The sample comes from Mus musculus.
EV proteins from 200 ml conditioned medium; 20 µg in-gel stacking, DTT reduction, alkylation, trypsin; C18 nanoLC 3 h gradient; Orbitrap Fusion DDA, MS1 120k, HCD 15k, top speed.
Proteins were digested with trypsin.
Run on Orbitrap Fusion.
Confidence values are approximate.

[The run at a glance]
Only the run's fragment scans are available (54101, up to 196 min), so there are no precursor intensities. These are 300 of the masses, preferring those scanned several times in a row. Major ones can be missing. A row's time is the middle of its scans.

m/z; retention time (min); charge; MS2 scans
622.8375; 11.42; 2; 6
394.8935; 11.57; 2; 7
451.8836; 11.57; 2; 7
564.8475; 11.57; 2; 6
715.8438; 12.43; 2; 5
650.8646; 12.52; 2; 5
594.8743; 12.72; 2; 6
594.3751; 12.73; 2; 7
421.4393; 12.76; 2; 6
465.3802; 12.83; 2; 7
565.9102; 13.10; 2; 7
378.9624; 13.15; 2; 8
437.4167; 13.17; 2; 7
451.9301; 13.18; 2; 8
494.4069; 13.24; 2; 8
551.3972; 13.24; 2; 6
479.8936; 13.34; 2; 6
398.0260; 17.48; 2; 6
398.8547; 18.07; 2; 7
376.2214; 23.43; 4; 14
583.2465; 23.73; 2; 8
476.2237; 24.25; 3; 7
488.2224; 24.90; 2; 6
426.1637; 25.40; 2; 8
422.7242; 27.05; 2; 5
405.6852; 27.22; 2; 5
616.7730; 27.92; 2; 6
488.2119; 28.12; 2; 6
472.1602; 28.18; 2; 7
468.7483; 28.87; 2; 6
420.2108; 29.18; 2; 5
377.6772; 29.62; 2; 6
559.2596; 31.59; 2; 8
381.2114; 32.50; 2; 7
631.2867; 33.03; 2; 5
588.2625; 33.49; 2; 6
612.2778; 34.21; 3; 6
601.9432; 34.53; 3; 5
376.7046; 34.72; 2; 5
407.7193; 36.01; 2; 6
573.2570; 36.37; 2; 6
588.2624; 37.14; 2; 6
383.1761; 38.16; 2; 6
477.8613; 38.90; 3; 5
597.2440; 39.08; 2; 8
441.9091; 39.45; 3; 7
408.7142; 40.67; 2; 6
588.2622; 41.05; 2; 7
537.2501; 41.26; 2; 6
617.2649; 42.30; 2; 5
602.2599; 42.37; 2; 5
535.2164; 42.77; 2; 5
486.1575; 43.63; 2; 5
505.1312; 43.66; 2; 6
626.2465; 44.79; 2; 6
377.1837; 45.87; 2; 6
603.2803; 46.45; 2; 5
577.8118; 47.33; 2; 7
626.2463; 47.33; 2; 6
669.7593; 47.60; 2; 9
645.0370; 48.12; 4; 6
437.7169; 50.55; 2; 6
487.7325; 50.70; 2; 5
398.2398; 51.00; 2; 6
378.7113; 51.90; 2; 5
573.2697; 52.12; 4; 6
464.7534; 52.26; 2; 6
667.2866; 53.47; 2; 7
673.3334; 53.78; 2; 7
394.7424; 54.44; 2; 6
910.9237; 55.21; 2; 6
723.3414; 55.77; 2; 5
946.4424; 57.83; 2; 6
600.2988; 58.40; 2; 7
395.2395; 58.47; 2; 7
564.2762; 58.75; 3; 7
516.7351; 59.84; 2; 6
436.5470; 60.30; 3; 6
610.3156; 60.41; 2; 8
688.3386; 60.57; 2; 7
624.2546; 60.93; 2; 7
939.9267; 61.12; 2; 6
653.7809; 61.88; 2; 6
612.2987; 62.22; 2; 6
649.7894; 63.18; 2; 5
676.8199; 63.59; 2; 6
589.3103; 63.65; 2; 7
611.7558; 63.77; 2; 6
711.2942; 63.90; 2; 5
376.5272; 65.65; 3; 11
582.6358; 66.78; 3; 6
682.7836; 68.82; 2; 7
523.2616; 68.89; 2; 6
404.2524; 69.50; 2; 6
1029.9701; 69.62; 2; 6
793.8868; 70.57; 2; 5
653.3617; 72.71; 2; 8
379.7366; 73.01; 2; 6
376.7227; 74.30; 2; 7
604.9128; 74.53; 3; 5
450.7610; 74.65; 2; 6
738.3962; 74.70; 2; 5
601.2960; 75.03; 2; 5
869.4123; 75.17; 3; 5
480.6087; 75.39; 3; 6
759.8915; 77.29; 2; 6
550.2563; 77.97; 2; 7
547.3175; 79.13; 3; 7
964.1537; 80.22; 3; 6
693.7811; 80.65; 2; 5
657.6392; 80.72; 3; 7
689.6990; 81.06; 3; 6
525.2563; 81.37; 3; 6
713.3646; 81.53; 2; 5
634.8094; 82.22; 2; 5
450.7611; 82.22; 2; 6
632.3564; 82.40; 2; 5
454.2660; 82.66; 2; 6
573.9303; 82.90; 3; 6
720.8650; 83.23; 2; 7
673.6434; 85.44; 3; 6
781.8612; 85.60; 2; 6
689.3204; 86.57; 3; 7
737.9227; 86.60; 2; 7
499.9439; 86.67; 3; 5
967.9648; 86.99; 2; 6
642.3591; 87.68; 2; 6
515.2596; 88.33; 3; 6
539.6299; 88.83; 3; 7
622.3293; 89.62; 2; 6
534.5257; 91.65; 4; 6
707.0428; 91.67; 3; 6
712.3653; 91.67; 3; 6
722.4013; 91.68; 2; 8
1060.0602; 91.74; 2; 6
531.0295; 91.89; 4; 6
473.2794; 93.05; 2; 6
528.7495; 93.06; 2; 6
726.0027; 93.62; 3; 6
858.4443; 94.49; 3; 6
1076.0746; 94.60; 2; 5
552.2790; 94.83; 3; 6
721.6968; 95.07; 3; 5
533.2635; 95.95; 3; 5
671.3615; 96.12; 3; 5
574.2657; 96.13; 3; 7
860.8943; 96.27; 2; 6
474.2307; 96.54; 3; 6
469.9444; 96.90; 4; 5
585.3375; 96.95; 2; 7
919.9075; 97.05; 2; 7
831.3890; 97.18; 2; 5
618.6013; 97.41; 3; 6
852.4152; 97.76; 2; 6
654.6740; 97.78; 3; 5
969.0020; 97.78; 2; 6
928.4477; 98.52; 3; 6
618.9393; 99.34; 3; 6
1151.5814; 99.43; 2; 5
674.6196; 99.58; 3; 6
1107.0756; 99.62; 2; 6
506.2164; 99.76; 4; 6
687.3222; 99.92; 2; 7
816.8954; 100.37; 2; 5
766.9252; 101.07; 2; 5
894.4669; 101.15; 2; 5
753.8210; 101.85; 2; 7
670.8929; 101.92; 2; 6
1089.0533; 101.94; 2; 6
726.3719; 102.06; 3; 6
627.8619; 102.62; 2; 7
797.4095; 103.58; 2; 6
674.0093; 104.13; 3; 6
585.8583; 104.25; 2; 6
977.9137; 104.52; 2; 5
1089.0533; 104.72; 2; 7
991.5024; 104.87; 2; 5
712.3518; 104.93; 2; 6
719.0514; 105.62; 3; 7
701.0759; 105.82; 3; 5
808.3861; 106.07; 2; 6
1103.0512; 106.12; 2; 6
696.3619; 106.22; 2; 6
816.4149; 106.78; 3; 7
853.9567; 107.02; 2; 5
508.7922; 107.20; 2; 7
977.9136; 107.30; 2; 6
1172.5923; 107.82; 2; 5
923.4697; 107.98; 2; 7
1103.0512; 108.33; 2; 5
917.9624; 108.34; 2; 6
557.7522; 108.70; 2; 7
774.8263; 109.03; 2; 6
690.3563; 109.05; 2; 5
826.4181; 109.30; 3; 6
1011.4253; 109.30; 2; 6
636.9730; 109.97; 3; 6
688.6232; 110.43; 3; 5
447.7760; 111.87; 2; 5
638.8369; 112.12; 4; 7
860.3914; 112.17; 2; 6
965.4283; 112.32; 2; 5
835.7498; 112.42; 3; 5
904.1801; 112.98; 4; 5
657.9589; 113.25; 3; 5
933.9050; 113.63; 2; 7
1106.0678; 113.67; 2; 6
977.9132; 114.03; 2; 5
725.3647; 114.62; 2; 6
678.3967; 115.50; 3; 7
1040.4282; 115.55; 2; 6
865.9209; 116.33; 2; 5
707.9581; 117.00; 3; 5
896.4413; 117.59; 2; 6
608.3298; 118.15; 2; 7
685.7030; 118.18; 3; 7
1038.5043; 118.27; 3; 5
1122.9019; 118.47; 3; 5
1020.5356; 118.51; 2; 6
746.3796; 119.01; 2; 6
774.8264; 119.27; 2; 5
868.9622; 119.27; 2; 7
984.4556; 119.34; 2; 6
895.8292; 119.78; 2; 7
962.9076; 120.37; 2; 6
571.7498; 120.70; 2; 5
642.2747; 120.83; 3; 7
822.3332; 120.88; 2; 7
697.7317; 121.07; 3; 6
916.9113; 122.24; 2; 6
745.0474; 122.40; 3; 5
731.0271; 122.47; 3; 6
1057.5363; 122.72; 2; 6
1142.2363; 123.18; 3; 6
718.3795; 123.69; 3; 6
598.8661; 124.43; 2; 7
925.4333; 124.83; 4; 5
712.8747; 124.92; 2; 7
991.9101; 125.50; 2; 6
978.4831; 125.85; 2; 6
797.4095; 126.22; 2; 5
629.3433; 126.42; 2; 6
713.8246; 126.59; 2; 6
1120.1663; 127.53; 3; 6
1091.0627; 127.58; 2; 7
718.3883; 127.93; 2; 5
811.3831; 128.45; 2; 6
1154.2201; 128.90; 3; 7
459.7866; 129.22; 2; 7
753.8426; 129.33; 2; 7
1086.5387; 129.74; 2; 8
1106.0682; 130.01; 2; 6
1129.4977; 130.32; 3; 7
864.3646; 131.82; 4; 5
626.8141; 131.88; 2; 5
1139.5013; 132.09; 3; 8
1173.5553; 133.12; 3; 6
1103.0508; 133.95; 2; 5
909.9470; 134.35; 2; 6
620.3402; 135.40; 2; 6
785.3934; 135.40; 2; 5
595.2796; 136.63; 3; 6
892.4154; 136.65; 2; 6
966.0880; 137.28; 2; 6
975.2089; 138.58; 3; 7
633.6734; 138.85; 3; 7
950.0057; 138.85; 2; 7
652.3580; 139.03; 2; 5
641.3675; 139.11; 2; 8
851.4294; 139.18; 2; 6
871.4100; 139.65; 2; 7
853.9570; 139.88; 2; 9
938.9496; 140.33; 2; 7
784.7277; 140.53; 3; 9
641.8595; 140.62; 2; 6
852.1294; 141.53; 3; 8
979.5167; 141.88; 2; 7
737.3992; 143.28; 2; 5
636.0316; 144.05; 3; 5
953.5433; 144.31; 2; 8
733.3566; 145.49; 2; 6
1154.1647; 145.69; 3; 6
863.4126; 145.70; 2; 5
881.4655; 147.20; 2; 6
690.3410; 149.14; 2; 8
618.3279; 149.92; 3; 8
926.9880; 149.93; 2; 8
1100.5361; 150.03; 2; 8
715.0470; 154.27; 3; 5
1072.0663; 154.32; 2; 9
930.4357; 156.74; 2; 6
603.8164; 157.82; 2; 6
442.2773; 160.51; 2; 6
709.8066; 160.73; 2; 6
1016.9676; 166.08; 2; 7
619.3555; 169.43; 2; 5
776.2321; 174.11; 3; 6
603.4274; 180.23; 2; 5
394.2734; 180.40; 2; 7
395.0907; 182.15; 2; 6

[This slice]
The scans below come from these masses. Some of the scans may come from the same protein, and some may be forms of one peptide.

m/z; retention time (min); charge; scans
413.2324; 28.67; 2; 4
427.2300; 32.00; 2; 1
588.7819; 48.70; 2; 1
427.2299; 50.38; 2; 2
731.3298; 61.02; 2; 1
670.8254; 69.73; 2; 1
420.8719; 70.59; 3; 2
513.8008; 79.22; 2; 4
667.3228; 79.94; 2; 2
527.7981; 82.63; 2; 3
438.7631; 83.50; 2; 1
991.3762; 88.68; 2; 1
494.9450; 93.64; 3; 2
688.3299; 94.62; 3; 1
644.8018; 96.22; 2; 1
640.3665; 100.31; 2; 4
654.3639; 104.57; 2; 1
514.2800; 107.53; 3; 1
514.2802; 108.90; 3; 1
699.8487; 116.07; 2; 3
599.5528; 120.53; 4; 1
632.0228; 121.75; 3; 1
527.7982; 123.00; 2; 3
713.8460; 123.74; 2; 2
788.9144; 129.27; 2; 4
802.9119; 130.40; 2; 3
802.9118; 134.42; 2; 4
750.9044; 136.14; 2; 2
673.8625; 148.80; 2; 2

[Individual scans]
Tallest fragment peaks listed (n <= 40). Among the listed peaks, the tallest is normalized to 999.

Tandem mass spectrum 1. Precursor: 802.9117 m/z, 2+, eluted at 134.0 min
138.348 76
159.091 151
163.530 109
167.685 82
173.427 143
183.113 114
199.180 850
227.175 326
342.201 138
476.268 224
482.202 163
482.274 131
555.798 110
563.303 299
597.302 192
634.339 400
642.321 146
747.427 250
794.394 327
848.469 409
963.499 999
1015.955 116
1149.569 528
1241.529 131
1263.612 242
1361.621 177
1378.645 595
Peak identities: 476.268 y4, 563.303 y5 +S, 634.339 y6 +A, 747.427 y7 +L, 848.469 y8 +T, 963.499 y9 +D, 1149.569 y10 +W, 1263.612 y11 +N, 1378.645 y12 +D, 227.175 b2 +LL, 342.201 b3 +D, 642.321 b5 +NW, 1361.621 y12-17, 199.180 a2, 794.394 parent-17^2+, 159.091 immonium W
Best match: LLDNWDTLASTLS(+27.99)K
Assignment confidence: 60%
Alternative assignments: LLDNWDTLAST(+27.99)LSK - 25%; LLDNWDTLAS(+27.99)TLSK - 5%
These differ only in where the modification sits.

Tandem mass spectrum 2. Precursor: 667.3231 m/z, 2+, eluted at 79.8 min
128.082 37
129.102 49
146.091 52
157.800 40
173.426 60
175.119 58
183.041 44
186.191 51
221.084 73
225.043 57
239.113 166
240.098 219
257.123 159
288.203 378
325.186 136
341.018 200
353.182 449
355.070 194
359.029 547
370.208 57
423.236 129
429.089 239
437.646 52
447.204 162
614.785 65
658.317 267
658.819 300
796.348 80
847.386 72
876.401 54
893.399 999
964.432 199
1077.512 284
Peak identities: 175.119 y1 +R, 288.203 y2 +L, 796.348 y6, 893.399 y7 +P, 447.204 y7^2+, 964.432 y8 +A, 1077.512 y9 +L, 257.123 b2 +QQ, 370.208 b3 +L, 239.113 b2-18, 240.098 b2-17, 353.182 b3-17, 423.236 b4-18, 658.317 parent-18^2+, 658.819 parent-18^2+ 13C
Best match: QQLAPYS(+27.99)DDLR
Assignment confidence: 85%
Alternative assignments: another sequence or form - 15%

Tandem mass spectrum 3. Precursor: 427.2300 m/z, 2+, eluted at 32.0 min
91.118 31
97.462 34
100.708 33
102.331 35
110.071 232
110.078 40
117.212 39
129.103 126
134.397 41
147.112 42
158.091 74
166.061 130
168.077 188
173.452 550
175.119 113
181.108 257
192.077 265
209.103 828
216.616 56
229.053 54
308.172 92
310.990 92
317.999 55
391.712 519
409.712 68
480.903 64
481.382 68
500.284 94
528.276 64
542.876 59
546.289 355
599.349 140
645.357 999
Peak identities: 175.119 y1 +R, 546.289 y4 +ET(+27.99)L, 645.357 y5 +V, 391.712 y6^2+ +H, 209.103 b2 +AH, 308.172 b3 +V, 158.091 y1-17, 528.276 y4-18, 181.108 a2, 110.071 immonium H
Best match: AHVET(+27.99)LR
Assignment confidence: 85%
Alternative assignments: another sequence or form - 15%

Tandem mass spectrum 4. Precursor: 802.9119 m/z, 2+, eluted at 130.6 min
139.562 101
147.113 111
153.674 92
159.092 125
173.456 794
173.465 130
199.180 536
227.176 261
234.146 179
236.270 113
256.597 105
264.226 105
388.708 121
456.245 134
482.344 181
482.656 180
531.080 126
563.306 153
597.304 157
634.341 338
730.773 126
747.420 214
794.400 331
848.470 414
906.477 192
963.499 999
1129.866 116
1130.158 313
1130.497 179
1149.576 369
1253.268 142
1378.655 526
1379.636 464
Peak identities: 147.113 y1 +K, 234.146 y2 +S, 563.306 y5 +S(+27.99)TL, 634.341 y6 +A, 747.420 y7 +L, 848.470 y8 +T, 963.499 y9 +D, 1149.576 y10 +W, 1378.655 y12 +DN, 227.176 b2 +LL, 456.245 b4 +DN, 199.180 a2, 794.400 parent-17^2+, 159.092 immonium W
Best match: LLDNWDTLAS(+27.99)TLSK
Assignment confidence: 60%
Alternative assignments: LLDNWDTLAST(+27.99)LSK - 25%; another sequence or form - 15%
These differ only in where the modification sits.

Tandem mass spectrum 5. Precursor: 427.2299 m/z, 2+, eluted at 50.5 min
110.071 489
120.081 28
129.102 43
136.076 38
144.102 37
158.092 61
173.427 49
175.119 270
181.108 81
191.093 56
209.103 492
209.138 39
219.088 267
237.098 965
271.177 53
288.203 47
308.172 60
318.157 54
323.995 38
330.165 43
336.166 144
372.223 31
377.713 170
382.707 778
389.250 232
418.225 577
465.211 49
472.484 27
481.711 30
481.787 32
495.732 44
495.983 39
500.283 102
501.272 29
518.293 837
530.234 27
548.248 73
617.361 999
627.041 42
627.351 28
Peak identities: 175.119 y1 +R, 288.203 y2 +L, 389.250 y3 +T, 518.293 y4 +E, 617.361 y5 +V, 377.713 y6^2+ +H, 237.098 b2 +(+27.99)-AH, 336.166 b3 +V, 465.211 b4 +E, 158.092 y1-17, 271.177 y2-17, 372.223 y3-17, 500.283 y4-18, 501.272 y4-17, 219.088 b2-18, 318.157 b3-18, 548.248 b5-18, 209.103 a2, 308.172 a3, 418.225 parent-18^2+, 330.165 internal VET, 110.071 immonium H
Best match: (+27.99)-AHVETLR
Assignment confidence: 90%
Alternative assignments: none found

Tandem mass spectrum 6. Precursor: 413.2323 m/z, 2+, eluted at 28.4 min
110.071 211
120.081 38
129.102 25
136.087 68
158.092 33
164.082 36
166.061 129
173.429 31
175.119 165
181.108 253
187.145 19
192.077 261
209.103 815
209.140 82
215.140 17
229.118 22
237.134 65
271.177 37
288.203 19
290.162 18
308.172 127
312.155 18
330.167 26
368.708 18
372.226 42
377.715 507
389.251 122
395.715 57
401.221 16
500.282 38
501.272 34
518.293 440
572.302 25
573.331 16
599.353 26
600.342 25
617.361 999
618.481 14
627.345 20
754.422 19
Compared with scan 5, this peptide measures about 28.00 Da lighter. Recurring here: that scan's y1, y2, y3, y4, y5 and y6^2+. Shifted by that mass: that scan's b2 to 209.103, b3 to 308.172.
Peak identities: 175.119 y1 +R, 288.203 y2 +L, 389.251 y3 +T, 518.293 y4 +E, 617.361 y5 +V, 754.422 y6 +H, 377.715 y6^2+, 209.103 b2 +AH, 308.172 b3 +V, 158.092 y1-17, 271.177 y2-17, 372.226 y3-17, 500.282 y4-18, 501.272 y4-17, 599.353 y5-18, 600.342 y5-17, 368.708 y6-18^2+, 290.162 b3-18, 181.108 a2, 187.145 internal TL-28, 209.140 internal HV-28, 215.140 internal TL, 229.118 internal VE, 237.134 internal HV, 312.155 internal VET-18, 330.167 internal VET, 110.071 immonium H
Best match: AHVETLR
Assignment confidence: 99%
Alternative assignments: none found

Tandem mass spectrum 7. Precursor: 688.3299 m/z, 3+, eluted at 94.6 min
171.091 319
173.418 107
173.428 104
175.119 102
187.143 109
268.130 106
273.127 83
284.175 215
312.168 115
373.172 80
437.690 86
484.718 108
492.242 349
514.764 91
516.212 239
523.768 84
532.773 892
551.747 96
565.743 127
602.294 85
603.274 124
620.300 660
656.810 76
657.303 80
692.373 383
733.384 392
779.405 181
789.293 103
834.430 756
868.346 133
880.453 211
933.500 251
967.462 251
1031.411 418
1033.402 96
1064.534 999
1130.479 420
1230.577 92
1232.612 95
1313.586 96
Peak identities: 175.119 y1 +R, 492.242 y4 +STE, 620.300 y5 +Q, 733.384 y6 +L, 834.430 y7 +T, 933.500 y8 +V, 789.293 b6, 1031.411 b8 +IE, 516.212 b8^2+, 1130.479 b9 +V, 565.743 b9^2+, 602.294 y5-18, 603.274 y5-17
Best match: YPTEHC(+58.01)IEVVTLQSTER
Assignment confidence: 99%
Alternative assignments: none found

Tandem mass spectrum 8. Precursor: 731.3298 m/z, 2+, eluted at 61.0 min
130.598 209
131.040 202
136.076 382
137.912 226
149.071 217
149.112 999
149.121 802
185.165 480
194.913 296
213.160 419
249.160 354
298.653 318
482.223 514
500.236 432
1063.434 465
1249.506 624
Peak identities: 1063.434 y9, 1249.506 y11 +DA, 213.160 b2 +VL, 185.165 a2
Best match: VLDANDNSPVC(+58.01)EK
Assignment confidence: 60%
Alternative assignments: another sequence or form - 40%

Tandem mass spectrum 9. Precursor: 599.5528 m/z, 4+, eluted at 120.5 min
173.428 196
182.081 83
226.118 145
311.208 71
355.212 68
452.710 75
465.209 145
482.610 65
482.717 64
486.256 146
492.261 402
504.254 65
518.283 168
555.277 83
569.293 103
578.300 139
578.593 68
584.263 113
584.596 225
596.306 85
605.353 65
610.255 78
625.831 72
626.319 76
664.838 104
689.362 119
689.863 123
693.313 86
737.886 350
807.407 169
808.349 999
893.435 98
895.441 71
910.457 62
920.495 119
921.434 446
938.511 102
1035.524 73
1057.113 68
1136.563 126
Peak identities: 355.212 y3 +AHK, 492.261 y4 +H, 605.353 y5 +L, 807.407 y7 +SD, 920.495 y8 +L, 1136.563 y10 +SE, 689.362 y13^2+ +GAL, 737.886 y14^2+ +P, 465.209 b4, 578.300 b5 +L, 693.313 b6 +D, 808.349 b7 +D, 921.434 b8 +L, 664.838 b13-18^2+, 893.435 a8, 226.118 internal PGA, 555.277 internal PGALSE, 689.863 y13^2+ 13C
Best match: (+27.99)-AVEHLDDLPGALSELSDLHAHK
Assignment confidence: 75%
Alternative assignments: another sequence or form - 25%

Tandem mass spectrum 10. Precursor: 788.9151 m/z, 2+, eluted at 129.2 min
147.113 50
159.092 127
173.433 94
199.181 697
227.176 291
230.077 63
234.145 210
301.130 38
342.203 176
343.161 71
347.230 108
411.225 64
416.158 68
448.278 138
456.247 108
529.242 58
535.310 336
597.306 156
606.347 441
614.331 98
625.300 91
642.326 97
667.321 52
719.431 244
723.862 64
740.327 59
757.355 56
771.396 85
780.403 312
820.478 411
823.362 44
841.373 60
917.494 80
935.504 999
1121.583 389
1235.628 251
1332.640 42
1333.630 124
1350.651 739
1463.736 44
Peak identities: 147.113 y1 +K, 234.145 y2 +S, 347.230 y3 +L, 448.278 y4 +T, 535.310 y5 +S, 606.347 y6 +A, 719.431 y7 +L, 820.478 y8 +T, 935.504 y9 +D, 1121.583 y10 +W, 1235.628 y11 +N, 1350.651 y12 +D, 1463.736 y13 +L, 227.176 b2 +LL, 342.203 b3 +D, 456.247 b4 +N, 642.326 b5 +W, 757.355 b6 +D, 917.494 y9-18, 1332.640 y12-18, 1333.630 y12-17, 667.321 y12-17^2+, 723.862 y13-17^2+, 625.300 b5-17, 740.327 b6-17, 841.373 b7-17, 199.181 a2, 614.331 a5, 780.403 parent-17^2+, 230.077 internal DN, 301.130 internal NW, 343.161 internal LDN, 416.158 internal DNW, 529.242 internal LDNW, 159.092 immonium W
Best match: LLDNWDTLASTLSK
Assignment confidence: 99%
Alternative assignments: none found

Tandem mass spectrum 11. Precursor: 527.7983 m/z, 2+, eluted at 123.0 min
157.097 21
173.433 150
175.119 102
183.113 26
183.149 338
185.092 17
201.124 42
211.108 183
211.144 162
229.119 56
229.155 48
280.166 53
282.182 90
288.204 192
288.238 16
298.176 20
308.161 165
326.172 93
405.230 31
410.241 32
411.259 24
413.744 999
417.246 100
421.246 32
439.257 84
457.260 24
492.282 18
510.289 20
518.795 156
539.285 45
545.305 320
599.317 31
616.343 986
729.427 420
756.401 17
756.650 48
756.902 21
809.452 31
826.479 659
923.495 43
Peak identities: 175.119 y1 +R, 288.204 y2 +L, 417.246 y3 +E, 545.305 y4 +Q, 616.343 y5 +A, 729.427 y6 +L, 826.479 y7 +P, 413.744 y7^2+, 457.260 y8^2+ +S, 229.119 b2 +(+27.99)-LS, 326.172 b3 +P, 439.257 b4 +L, 510.289 b5 +A, 599.317 y5-17, 809.452 y7-17, 405.230 y7-17^2+, 211.108 b2-18, 308.161 b3-18, 421.246 b4-18, 492.282 b5-18, 201.124 a2, 298.176 a3, 411.259 a4, 518.795 parent-18^2+, 157.097 internal SP-28, 183.149 internal PL-28, 185.092 internal SP, 211.144 internal PL, 282.182 internal PLA, 410.241 internal PLAQ, 539.285 internal PLAQE
Best match: (+27.99)-LSPLAQELR
Assignment confidence: 60%
Alternative assignments: LS(+27.99)PLAQELR - 25%; another sequence or form - 15%
These differ only in where the modification sits.

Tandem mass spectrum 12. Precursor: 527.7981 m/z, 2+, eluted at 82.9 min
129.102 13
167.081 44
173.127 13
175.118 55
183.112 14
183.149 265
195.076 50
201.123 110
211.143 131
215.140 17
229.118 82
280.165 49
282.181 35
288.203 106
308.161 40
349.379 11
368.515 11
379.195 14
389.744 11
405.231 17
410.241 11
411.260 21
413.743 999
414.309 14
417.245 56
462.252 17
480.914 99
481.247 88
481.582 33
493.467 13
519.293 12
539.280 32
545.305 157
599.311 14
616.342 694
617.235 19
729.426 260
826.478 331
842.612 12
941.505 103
Peak identities: 175.118 y1 +R, 288.203 y2 +L, 417.245 y3 +E, 545.305 y4 +Q, 616.342 y5 +A, 729.426 y6 +L, 826.478 y7 +P, 413.743 y7^2+, 941.505 y8 +S(+27.99), 229.118 b2 +LS(+27.99), 599.311 y5-17, 405.231 y7-17^2+, 462.252 y8-18^2+, 308.161 b3-18, 201.123 a2, 183.149 internal PL-28, 211.143 internal PL, 282.181 internal PLA, 410.241 internal PLAQ, 539.280 internal PLAQE
Best match: LS(+27.99)PLAQELR
Assignment confidence: 80%
Alternative assignments: (+27.99)-LSPLAQELR - 10%
These differ only in where the modification sits.

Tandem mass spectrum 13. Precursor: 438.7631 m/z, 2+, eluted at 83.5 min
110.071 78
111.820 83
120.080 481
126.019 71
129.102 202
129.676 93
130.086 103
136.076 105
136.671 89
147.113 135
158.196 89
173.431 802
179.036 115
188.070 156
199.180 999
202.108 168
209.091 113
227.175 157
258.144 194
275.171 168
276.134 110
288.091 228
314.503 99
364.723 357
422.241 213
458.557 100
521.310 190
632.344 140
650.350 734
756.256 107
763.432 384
Peak identities: 147.113 y1 +K, 275.171 y2 +Q, 422.241 y3 +F, 521.310 y4 +V, 650.350 y5 +E, 763.432 y6 +L, 227.175 b2 +IL, 129.102 y1-18, 130.086 y1-17, 258.144 y2-17, 632.344 y5-18, 199.180 a2, 276.134 internal FQ, 120.080 immonium F
Best match: ILEVFQK
Assignment confidence: 99%
Alternative assignments: none found

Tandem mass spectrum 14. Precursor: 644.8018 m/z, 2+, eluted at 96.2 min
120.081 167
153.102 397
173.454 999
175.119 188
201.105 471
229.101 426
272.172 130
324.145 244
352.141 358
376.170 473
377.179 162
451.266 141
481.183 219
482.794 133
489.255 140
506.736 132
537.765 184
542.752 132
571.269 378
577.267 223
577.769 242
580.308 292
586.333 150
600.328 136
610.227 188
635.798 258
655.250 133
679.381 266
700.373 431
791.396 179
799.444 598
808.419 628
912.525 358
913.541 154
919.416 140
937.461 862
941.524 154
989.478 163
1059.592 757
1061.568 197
Peak identities: 175.119 y1 +R, 451.266 y3 +IY, 580.308 y4 +E, 679.381 y5 +V, 808.419 y6 +E, 937.461 y7 +E, 537.765 y8^2+ +H, 352.141 b2 +(+27.99)-WH, 481.183 b3 +E, 610.227 b4 +E, 791.396 y6-17, 324.145 a2, 635.798 parent-18^2+
Best match: (+27.99)-WHEEVEIYR
Assignment confidence: 90%
Alternative assignments: none found

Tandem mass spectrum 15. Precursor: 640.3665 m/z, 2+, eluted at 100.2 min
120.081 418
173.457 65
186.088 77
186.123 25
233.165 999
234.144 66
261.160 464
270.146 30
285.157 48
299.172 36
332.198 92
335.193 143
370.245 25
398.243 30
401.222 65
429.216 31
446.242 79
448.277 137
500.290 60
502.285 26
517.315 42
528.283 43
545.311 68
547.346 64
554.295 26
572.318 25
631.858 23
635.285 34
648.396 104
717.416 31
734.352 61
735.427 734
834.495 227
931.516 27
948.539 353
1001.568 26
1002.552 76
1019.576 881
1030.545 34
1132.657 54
Peak identities: 234.144 y2 +SK, 335.193 y3 +T, 448.277 y4 +L, 547.346 y5 +V, 648.396 y6 +T, 735.427 y7 +S, 834.495 y8 +V, 948.539 y9 +N, 1019.576 y10 +A, 1132.657 y11 +L, 261.160 b2 +FL, 332.198 b3 +A, 446.242 b4 +N, 545.311 b5 +V, 717.416 y7-18, 931.516 y9-17, 1001.568 y10-18, 1002.552 y10-17, 429.216 b4-17, 528.283 b5-17, 233.165 a2, 517.315 a5, 631.858 parent-17^2+, 186.088 internal AN, 285.157 internal ANV, 299.172 internal LAN, 398.243 internal LANV, 120.081 immonium F
Best match: FLANVSTVLTSK
Assignment confidence: 99%
Alternative assignments: none found

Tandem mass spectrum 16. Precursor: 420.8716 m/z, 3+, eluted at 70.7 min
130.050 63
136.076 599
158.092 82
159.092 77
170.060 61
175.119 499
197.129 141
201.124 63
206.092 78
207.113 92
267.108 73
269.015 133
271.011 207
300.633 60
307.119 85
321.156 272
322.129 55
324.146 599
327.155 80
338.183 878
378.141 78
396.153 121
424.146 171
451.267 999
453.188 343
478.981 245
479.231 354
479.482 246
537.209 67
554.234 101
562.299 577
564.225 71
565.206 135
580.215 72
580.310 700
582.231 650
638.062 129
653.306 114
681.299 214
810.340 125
Compared with scan 14, this peptide measures about 28.00 Da lighter. Recurring here: that scan's y1, y3 and y4. Moved by the same mass: scan 14's b2 to 324.146, b3 to 453.188, b4 to 582.231.
Peak identities: 175.119 y1 +R, 338.183 y2 +Y, 451.267 y3 +I, 580.310 y4 +E, 324.146 b2 +WH, 453.188 b3 +E, 582.231 b4 +E, 681.299 b5 +V, 810.340 b6 +E, 158.092 y1-17, 321.156 y2-17, 562.299 y4-18, 564.225 b4-18, 554.234 a4, 653.306 a5, 267.108 internal HE, 378.141 internal HEE-18, 396.153 internal HEE, 136.076 immonium Y, 159.092 immonium W
Best match: WHEEVEIYR
Assignment confidence: 99%
Alternative assignments: none found

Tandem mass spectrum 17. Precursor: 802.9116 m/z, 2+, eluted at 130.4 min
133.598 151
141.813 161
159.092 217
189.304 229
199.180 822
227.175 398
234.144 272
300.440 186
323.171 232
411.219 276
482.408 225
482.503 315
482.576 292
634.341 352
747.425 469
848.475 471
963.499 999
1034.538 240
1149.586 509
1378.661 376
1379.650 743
Against scan 10, this peptide measures about 27.99 Da heavier. Shared peaks include scan 10's b2 and y2. Shifted by that mass: scan 10's y6 to 634.341, y7 to 747.425, y8 to 848.475, y9 to 963.499, y10 to 1149.586.
Peak identities: 234.144 y2 +SK, 634.341 y6, 747.425 y7 +L, 848.475 y8 +T, 963.499 y9 +D, 1149.586 y10 +W, 1378.661 y12 +DN, 227.175 b2 +LL, 199.180 a2, 159.092 immonium W
Best match: LLDNWDTLAS(+27.99)TLSK
Assignment confidence: 60%
Alternative assignments: LLDNWDTLAST(+27.99)LSK - 25%; another sequence or form - 15%
These differ only in where the modification sits.

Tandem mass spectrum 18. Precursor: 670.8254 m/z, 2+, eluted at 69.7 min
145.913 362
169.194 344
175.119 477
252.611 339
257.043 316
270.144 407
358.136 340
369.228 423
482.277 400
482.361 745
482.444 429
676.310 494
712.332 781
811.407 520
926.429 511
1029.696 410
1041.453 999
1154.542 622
Peak identities: 175.119 y1 +R, 369.228 y3 +PP, 712.332 y6 +NDN, 811.407 y7 +V, 926.429 y8 +D, 1041.453 y9 +D, 1154.542 y10 +L
Best match: VSLDDVNDNPPR
Assignment confidence: 99%
Alternative assignments: none found

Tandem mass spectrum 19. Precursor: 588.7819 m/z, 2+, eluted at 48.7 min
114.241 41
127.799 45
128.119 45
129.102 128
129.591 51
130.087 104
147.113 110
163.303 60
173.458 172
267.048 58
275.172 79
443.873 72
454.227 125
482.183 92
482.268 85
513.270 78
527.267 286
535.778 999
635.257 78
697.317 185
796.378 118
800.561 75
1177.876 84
Peak identities: none
Best match: no peptide assigned

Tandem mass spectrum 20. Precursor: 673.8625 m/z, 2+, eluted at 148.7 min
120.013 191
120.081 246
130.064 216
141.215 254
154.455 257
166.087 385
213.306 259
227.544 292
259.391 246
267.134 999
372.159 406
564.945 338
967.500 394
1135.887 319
Peak identities: 166.087 y1 +F, 267.134 y2 +T, 372.159 b3 +C(+58.01)PL, 967.500 b8, 120.081 immonium F
Best match: C(+58.01)PLLKPWALTF
Assignment confidence: 90%
Alternative assignments: none found

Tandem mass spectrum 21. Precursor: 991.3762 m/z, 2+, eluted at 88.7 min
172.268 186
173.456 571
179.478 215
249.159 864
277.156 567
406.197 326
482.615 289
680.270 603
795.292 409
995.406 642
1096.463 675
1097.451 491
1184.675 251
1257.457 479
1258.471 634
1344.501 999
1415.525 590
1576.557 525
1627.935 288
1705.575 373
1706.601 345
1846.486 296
Peak identities: 680.270 y5, 795.292 y6 +D, 995.406 y8 +SL, 1096.463 y9 +T, 1257.457 y10 +C(+58.01), 1344.501 y11 +S, 1415.525 y12 +A, 1576.557 y13 +C(+58.01), 1705.575 y14 +E, 277.156 b2 +YL, 406.197 b3 +E, 249.159 a2, 1258.471 y10 13C
Best match: YLEC(+58.01)ASC(+58.01)TSLDQSC(+58.01)ER
Assignment confidence: 99%
Alternative assignments: none found

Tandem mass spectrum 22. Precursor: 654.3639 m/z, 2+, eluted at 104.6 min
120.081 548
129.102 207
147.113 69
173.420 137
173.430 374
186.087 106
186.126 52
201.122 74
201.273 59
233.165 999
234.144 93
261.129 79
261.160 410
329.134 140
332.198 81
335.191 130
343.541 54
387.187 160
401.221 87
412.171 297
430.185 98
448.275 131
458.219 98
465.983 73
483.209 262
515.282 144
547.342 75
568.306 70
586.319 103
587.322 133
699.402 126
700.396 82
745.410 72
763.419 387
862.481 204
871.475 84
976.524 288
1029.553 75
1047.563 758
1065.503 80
Against scan 15, the neutral mass is about 27.99 Da heavier. The peaks in common include scan 15's b2, b3, y2, y3, y4 and y5. Moved by the same mass: that scan's y7 to 763.419, y8 to 862.481, y9 to 976.524, y10 to 1047.563.
Peak identities: 147.113 y1 +K, 234.144 y2 +S, 335.191 y3 +T, 448.275 y4 +L, 547.342 y5 +V, 763.419 y7 +S(+27.99)T, 862.481 y8 +V, 976.524 y9 +N, 1047.563 y10 +A, 261.160 b2 +FL, 332.198 b3 +A, 129.102 y1-18, 745.410 y7-18, 1029.553 y10-18, 515.282 y10-18^2+, 233.165 a2, 186.087 internal AN, 201.122 internal TV, 120.081 immonium F
Best match: FLANVS(+27.99)TVLTSK
Assignment confidence: 65%
Alternative assignments: FLANVST(+27.99)VLTSK - 25%
These differ only in where the modification sits.

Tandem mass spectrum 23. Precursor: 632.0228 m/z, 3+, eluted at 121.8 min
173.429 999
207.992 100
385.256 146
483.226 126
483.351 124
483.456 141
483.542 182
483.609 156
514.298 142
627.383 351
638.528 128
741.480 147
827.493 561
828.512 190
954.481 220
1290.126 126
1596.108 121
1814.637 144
Peak identities: 385.256 y3 +PIR, 514.298 y4 +E, 627.383 y5 +L, 827.493 y7 +SI, 954.481 b9
Best match: FGLNHNTGLISILEPIR
Assignment confidence: 90%
Alternative assignments: none found

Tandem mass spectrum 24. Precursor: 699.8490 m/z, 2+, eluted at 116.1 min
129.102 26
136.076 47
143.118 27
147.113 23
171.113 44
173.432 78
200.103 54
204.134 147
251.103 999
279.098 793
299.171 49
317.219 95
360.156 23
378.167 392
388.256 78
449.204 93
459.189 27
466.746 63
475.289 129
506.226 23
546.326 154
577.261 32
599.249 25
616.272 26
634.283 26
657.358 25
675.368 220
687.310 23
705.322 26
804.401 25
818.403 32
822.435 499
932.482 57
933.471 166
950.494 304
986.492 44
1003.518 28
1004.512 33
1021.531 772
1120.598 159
Peak identities: 147.113 y1 +K, 204.134 y2 +G, 317.219 y3 +L, 388.256 y4 +A, 475.289 y5 +S, 546.326 y6 +A, 675.368 y7 +E, 822.435 y8 +F, 950.494 y9 +Q, 1021.531 y10 +A, 1120.598 y11 +V, 279.098 b2 +DY, 378.167 b3 +V, 449.204 b4 +A, 577.261 b5 +Q, 129.102 y1-18, 657.358 y7-18, 932.482 y9-18, 933.471 y9-17, 466.746 y9-18^2+, 1003.518 y10-18, 1004.512 y10-17, 360.156 b3-18, 251.103 a2, 143.118 internal VA-28, 171.113 internal VA, 200.103 internal AQ, 299.171 internal VAQ, 136.076 immonium Y
Best match: DYVAQFEASALGK
Assignment confidence: 99%
Alternative assignments: none found

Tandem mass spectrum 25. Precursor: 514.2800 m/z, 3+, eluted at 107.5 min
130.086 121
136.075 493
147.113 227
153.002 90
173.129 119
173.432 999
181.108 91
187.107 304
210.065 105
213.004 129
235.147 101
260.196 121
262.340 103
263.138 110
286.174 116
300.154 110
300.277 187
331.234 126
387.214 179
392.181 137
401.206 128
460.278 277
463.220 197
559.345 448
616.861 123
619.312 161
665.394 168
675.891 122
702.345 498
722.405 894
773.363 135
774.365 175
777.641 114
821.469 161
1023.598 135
Peak identities: 147.113 y1 +K, 260.196 y2 +I, 331.234 y3 +A, 460.278 y4 +E, 559.345 y5 +V, 722.405 y6 +Y, 821.469 y7 +V, 286.174 b2 +VK(+58.01), 401.206 b3 +D, 619.312 b5 +FA, 130.086 y1-17, 702.345 b6-18, 263.138 internal VY, 300.154 internal VEA, 392.181 internal YVE, 463.220 internal YVEA, 136.075 immonium Y
Best match: VK(+58.01)DFATVYVEAIK
Assignment confidence: 70%
Alternative assignments: another sequence or form - 30%

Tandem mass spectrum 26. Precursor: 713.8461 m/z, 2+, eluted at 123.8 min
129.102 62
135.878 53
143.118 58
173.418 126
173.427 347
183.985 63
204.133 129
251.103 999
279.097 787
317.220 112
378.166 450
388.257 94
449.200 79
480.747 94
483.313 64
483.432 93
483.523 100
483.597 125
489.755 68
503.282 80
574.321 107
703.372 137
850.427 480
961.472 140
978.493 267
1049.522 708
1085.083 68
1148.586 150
Against scan 24, this peptide measures about 27.99 Da heavier. Recurring here: that scan's b2, b3, b4, y2, y3 and y4. Shifted by that mass: that scan's y5 to 503.282, y6 to 574.321, y7 to 703.372, y8 to 850.427, y9 to 978.493.
Peak identities: 204.133 y2 +GK, 317.220 y3 +L, 388.257 y4 +A, 503.282 y5 +S(+27.99), 574.321 y6 +A, 703.372 y7 +E, 850.427 y8 +F, 978.493 y9 +Q, 489.755 y9^2+, 1049.522 y10 +A, 1148.586 y11 +V, 279.097 b2 +DY, 378.166 b3 +V, 449.200 b4 +A, 129.102 y1-18, 961.472 y9-17, 480.747 y9-18^2+, 251.103 a2
Best match: DYVAQFEAS(+27.99)ALGK
Assignment confidence: 90%
Alternative assignments: none found

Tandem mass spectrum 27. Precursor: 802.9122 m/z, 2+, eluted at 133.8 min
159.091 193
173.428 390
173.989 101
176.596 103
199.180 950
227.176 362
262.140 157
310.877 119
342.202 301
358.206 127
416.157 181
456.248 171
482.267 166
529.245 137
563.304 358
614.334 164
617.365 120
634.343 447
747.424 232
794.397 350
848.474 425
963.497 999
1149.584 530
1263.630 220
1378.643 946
Relative to scan 10, this peptide measures about 27.99 Da heavier. Shared peaks include that scan's b2, b3 and b4. Moved by the same mass: scan 10's y2 to 262.140, y5 to 563.304, y6 to 634.343, y7 to 747.424, y8 to 848.474.
Peak identities: 262.140 y2 +S(+27.99)K, 563.304 y5 +STL, 634.343 y6 +A, 747.424 y7 +L, 848.474 y8 +T, 963.497 y9 +D, 1149.584 y10 +W, 1263.630 y11 +N, 1378.643 y12 +D, 227.176 b2 +LL, 342.202 b3 +D, 456.248 b4 +N, 199.180 a2, 794.397 parent-17^2+, 416.157 internal DNW, 529.245 internal LDNW, 159.091 immonium W
Best match: LLDNWDTLASTLS(+27.99)K
Assignment confidence: 85%
Alternative assignments: another sequence or form - 15%

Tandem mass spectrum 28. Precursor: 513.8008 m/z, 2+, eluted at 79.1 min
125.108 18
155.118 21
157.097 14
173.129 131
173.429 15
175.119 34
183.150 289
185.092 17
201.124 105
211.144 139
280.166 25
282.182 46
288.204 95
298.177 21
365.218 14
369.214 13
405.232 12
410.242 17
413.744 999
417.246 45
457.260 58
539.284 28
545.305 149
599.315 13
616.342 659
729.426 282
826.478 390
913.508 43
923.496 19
Peak identities: 175.119 y1 +R, 288.204 y2 +L, 417.246 y3 +E, 545.305 y4 +Q, 616.342 y5 +A, 729.426 y6 +L, 365.218 y6^2+, 826.478 y7 +P, 413.744 y7^2+, 913.508 y8 +S, 457.260 y8^2+, 201.124 b2 +LS, 298.177 b3 +P, 599.315 y5-17, 405.232 y7-17^2+, 280.166 b3-18, 173.129 a2, 157.097 internal SP-28, 183.150 internal PL-28, 185.092 internal SP, 211.144 internal PL, 282.182 internal PLA, 369.214 internal SPLA, 410.242 internal PLAQ, 539.284 internal PLAQE
Best match: LSPLAQELR
Assignment confidence: 99%
Alternative assignments: none found

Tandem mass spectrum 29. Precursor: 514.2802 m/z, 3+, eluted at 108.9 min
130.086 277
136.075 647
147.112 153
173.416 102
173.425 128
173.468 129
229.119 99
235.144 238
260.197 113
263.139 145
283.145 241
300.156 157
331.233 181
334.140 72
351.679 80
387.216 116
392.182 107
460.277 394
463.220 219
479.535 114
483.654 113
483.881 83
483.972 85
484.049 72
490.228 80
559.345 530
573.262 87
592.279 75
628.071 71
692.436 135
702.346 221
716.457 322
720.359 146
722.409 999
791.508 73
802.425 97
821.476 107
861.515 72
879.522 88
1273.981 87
Peak identities: 147.112 y1 +K, 260.197 y2 +I, 331.233 y3 +A, 460.277 y4 +E, 559.345 y5 +V, 722.409 y6 +Y, 821.476 y7 +V, 720.359 b6, 130.086 y1-17, 702.346 b6-18, 351.679 b6-18^2+, 229.119 internal VE, 235.144 internal VY-28, 263.139 internal VY, 300.156 internal VEA, 334.140 internal DFA, 392.182 internal YVE, 463.220 internal YVEA, 136.075 immonium Y
Best match: VK(+58.01)DFATVYVEAIK
Assignment confidence: 65%
Alternative assignments: another sequence or form - 35%

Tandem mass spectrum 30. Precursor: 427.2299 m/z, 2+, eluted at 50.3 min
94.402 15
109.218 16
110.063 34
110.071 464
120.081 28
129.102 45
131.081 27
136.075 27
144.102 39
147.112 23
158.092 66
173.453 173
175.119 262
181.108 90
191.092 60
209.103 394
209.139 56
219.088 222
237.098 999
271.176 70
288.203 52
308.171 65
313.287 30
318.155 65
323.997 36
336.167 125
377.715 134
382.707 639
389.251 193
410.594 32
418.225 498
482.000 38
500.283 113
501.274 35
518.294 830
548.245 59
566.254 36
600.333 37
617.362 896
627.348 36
Same precursor as scan 5 and at about the same time. Shared peaks include that scan's b2, b3, y1, y2, y3, y4, y5 and y6^2+.
Peak identities: 175.119 y1 +R, 288.203 y2 +L, 389.251 y3 +T, 518.294 y4 +E, 617.362 y5 +V, 377.715 y6^2+ +H, 237.098 b2 +(+27.99)-AH, 336.167 b3 +V, 566.254 b5 +ET, 158.092 y1-17, 271.176 y2-17, 500.283 y4-18, 600.333 y5-17, 219.088 b2-18, 318.155 b3-18, 548.245 b5-18, 209.103 a2, 308.171 a3, 418.225 parent-18^2+, 110.071 immonium H
Best match: (+27.99)-AHVETLR
Assignment confidence: 90%
Alternative assignments: none found

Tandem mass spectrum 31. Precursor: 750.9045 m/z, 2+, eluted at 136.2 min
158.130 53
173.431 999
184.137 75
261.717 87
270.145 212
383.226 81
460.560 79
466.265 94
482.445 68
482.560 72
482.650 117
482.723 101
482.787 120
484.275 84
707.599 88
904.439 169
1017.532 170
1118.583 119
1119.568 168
Peak identities: 904.439 y8, 1017.532 y9 +L, 1118.583 y10 +T, 270.145 b2 +(+27.99)-QL, 383.226 b3 +L, 484.275 b4 +T, 466.265 b4-18
Best match: (+27.99)-QLLTLSNELSQAR
Assignment confidence: 40%
Alternative assignments: another sequence or form - 60%

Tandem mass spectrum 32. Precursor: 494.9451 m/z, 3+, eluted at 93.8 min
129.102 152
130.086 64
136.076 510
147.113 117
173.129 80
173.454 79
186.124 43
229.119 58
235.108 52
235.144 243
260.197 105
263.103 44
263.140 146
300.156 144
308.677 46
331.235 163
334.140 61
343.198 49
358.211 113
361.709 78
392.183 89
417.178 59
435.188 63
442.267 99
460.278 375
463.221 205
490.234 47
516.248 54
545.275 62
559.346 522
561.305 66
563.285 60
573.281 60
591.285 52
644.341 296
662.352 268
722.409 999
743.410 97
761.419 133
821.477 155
Peak identities: 147.113 y1 +K, 260.197 y2 +I, 331.235 y3 +A, 460.278 y4 +E, 559.346 y5 +V, 722.409 y6 +Y, 361.709 y6^2+, 821.477 y7 +V, 343.198 b3 +VKD, 561.305 b5 +FA, 662.352 b6 +T, 761.419 b7 +V, 129.102 y1-18, 130.086 y1-17, 442.267 y4-18, 644.341 b6-18, 743.410 b7-18, 229.119 internal VE, 235.108 internal DF-28, 235.144 internal VY-28, 263.103 internal DF, 263.140 internal VY, 300.156 internal VEA, 334.140 internal DFA, 392.183 internal YVE, 435.188 internal DFAT, 463.221 internal YVEA, 136.076 immonium Y
Best match: VKDFATVYVEAIK
Assignment confidence: 99%
Alternative assignments: none found

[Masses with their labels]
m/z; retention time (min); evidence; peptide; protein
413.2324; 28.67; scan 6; AHVETLR; APOA1 of Bos taurus, a contaminant
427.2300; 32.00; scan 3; AHVET(+27.99)LR; APOA1 of Bos taurus, a contaminant
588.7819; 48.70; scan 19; not assigned; -
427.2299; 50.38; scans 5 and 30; (+27.99)-AHVETLR; APOA1 of Bos taurus, a contaminant
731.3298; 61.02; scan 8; VLDANDNSPVC(+58.01)EK (uncertain); Fat1, if the peptide is right
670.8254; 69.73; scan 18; VSLDDVNDNPPR; Fat1
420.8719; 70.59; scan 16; WHEEVEIYR; APOA1 of Bos taurus, a contaminant
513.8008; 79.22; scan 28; LSPLAQELR; APOA1 of Bos taurus, a contaminant
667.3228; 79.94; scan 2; QQLAPYS(+27.99)DDLR; APOA1 of Bos taurus, a contaminant
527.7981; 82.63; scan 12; LS(+27.99)PLAQELR (site uncertain); APOA1 of Bos taurus, a contaminant
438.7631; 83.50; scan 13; ILEVFQK; Fat1
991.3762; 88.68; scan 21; YLEC(+58.01)ASC(+58.01)TSLDQSC(+58.01)ER; Plaur
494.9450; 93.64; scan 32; VKDFATVYVEAIK; APOA1 of Bos taurus, a contaminant
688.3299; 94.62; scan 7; YPTEHC(+58.01)IEVVTLQSTER; Plaur
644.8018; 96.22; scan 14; (+27.99)-WHEEVEIYR; APOA1 of Bos taurus, a contaminant
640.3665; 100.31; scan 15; FLANVSTVLTSK; HBA of Bos taurus (or a close relative), a contaminant
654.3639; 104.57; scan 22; FLANVS(+27.99)TVLTSK (site uncertain); HBA of Bos taurus (or a close relative), a contaminant
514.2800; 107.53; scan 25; VK(+58.01)DFATVYVEAIK (uncertain); APOA1 of Bos taurus, a contaminant, if the peptide is right
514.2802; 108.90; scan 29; VK(+58.01)DFATVYVEAIK (uncertain); APOA1 of Bos taurus, a contaminant, if the peptide is right
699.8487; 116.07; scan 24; DYVAQFEASALGK; APOA1 of Bos taurus, a contaminant
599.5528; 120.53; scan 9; (+27.99)-AVEHLDDLPGALSELSDLHAHK (uncertain); HBA of Bos taurus (or a close relative), a contaminant, if the peptide is right
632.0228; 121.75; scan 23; FGLNHNTGLISILEPIR; Fat1
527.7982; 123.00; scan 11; (+27.99)-LSPLAQELR (site uncertain); APOA1 of Bos taurus, a contaminant
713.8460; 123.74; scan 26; DYVAQFEAS(+27.99)ALGK; APOA1 of Bos taurus, a contaminant
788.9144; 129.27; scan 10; LLDNWDTLASTLSK; APOA1 of Bos taurus, a contaminant
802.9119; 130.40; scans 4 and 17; LLDNWDTLAS(+27.99)TLSK (site uncertain); APOA1 of Bos taurus, a contaminant
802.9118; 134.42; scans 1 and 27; LLDNWDTLASTLS(+27.99)K; APOA1 of Bos taurus, a contaminant
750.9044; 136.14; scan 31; (+27.99)-QLLTLSNELSQAR (only a guess); Ezr, if the peptide is right
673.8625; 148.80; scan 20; C(+58.01)PLLKPWALTF; Aldoa

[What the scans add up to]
- Scans 1, 2, 3, 4, 5, 6, 10, 11, 12, 14, 16, 17, 24, 26, 27, 28, 30 and 32: 7 peptides of Apolipoprotein A-I (APOA1, P15497, Bos taurus), a common contaminant. These scans cover residues 34-46, 51-63, 69-82, 131-139, 164-172 and 177-194 of its 265 residues. Scans 25 and 29 may belong here too.
- Scans 7 and 21: 2 peptides of Urokinase plasminogen activator surface receptor (Plaur, P35456). These scans cover residues 116-131 and 141-157 of its 327 residues.
- Scans 13, 18 and 23: 3 peptides of FAT atypical cadherin 1 (Fat1, A0A1L1SQU7). These scans cover residues 412-428, 916-927 and 3755-3761 of its 4645 residues. Scan 8 may belong here too.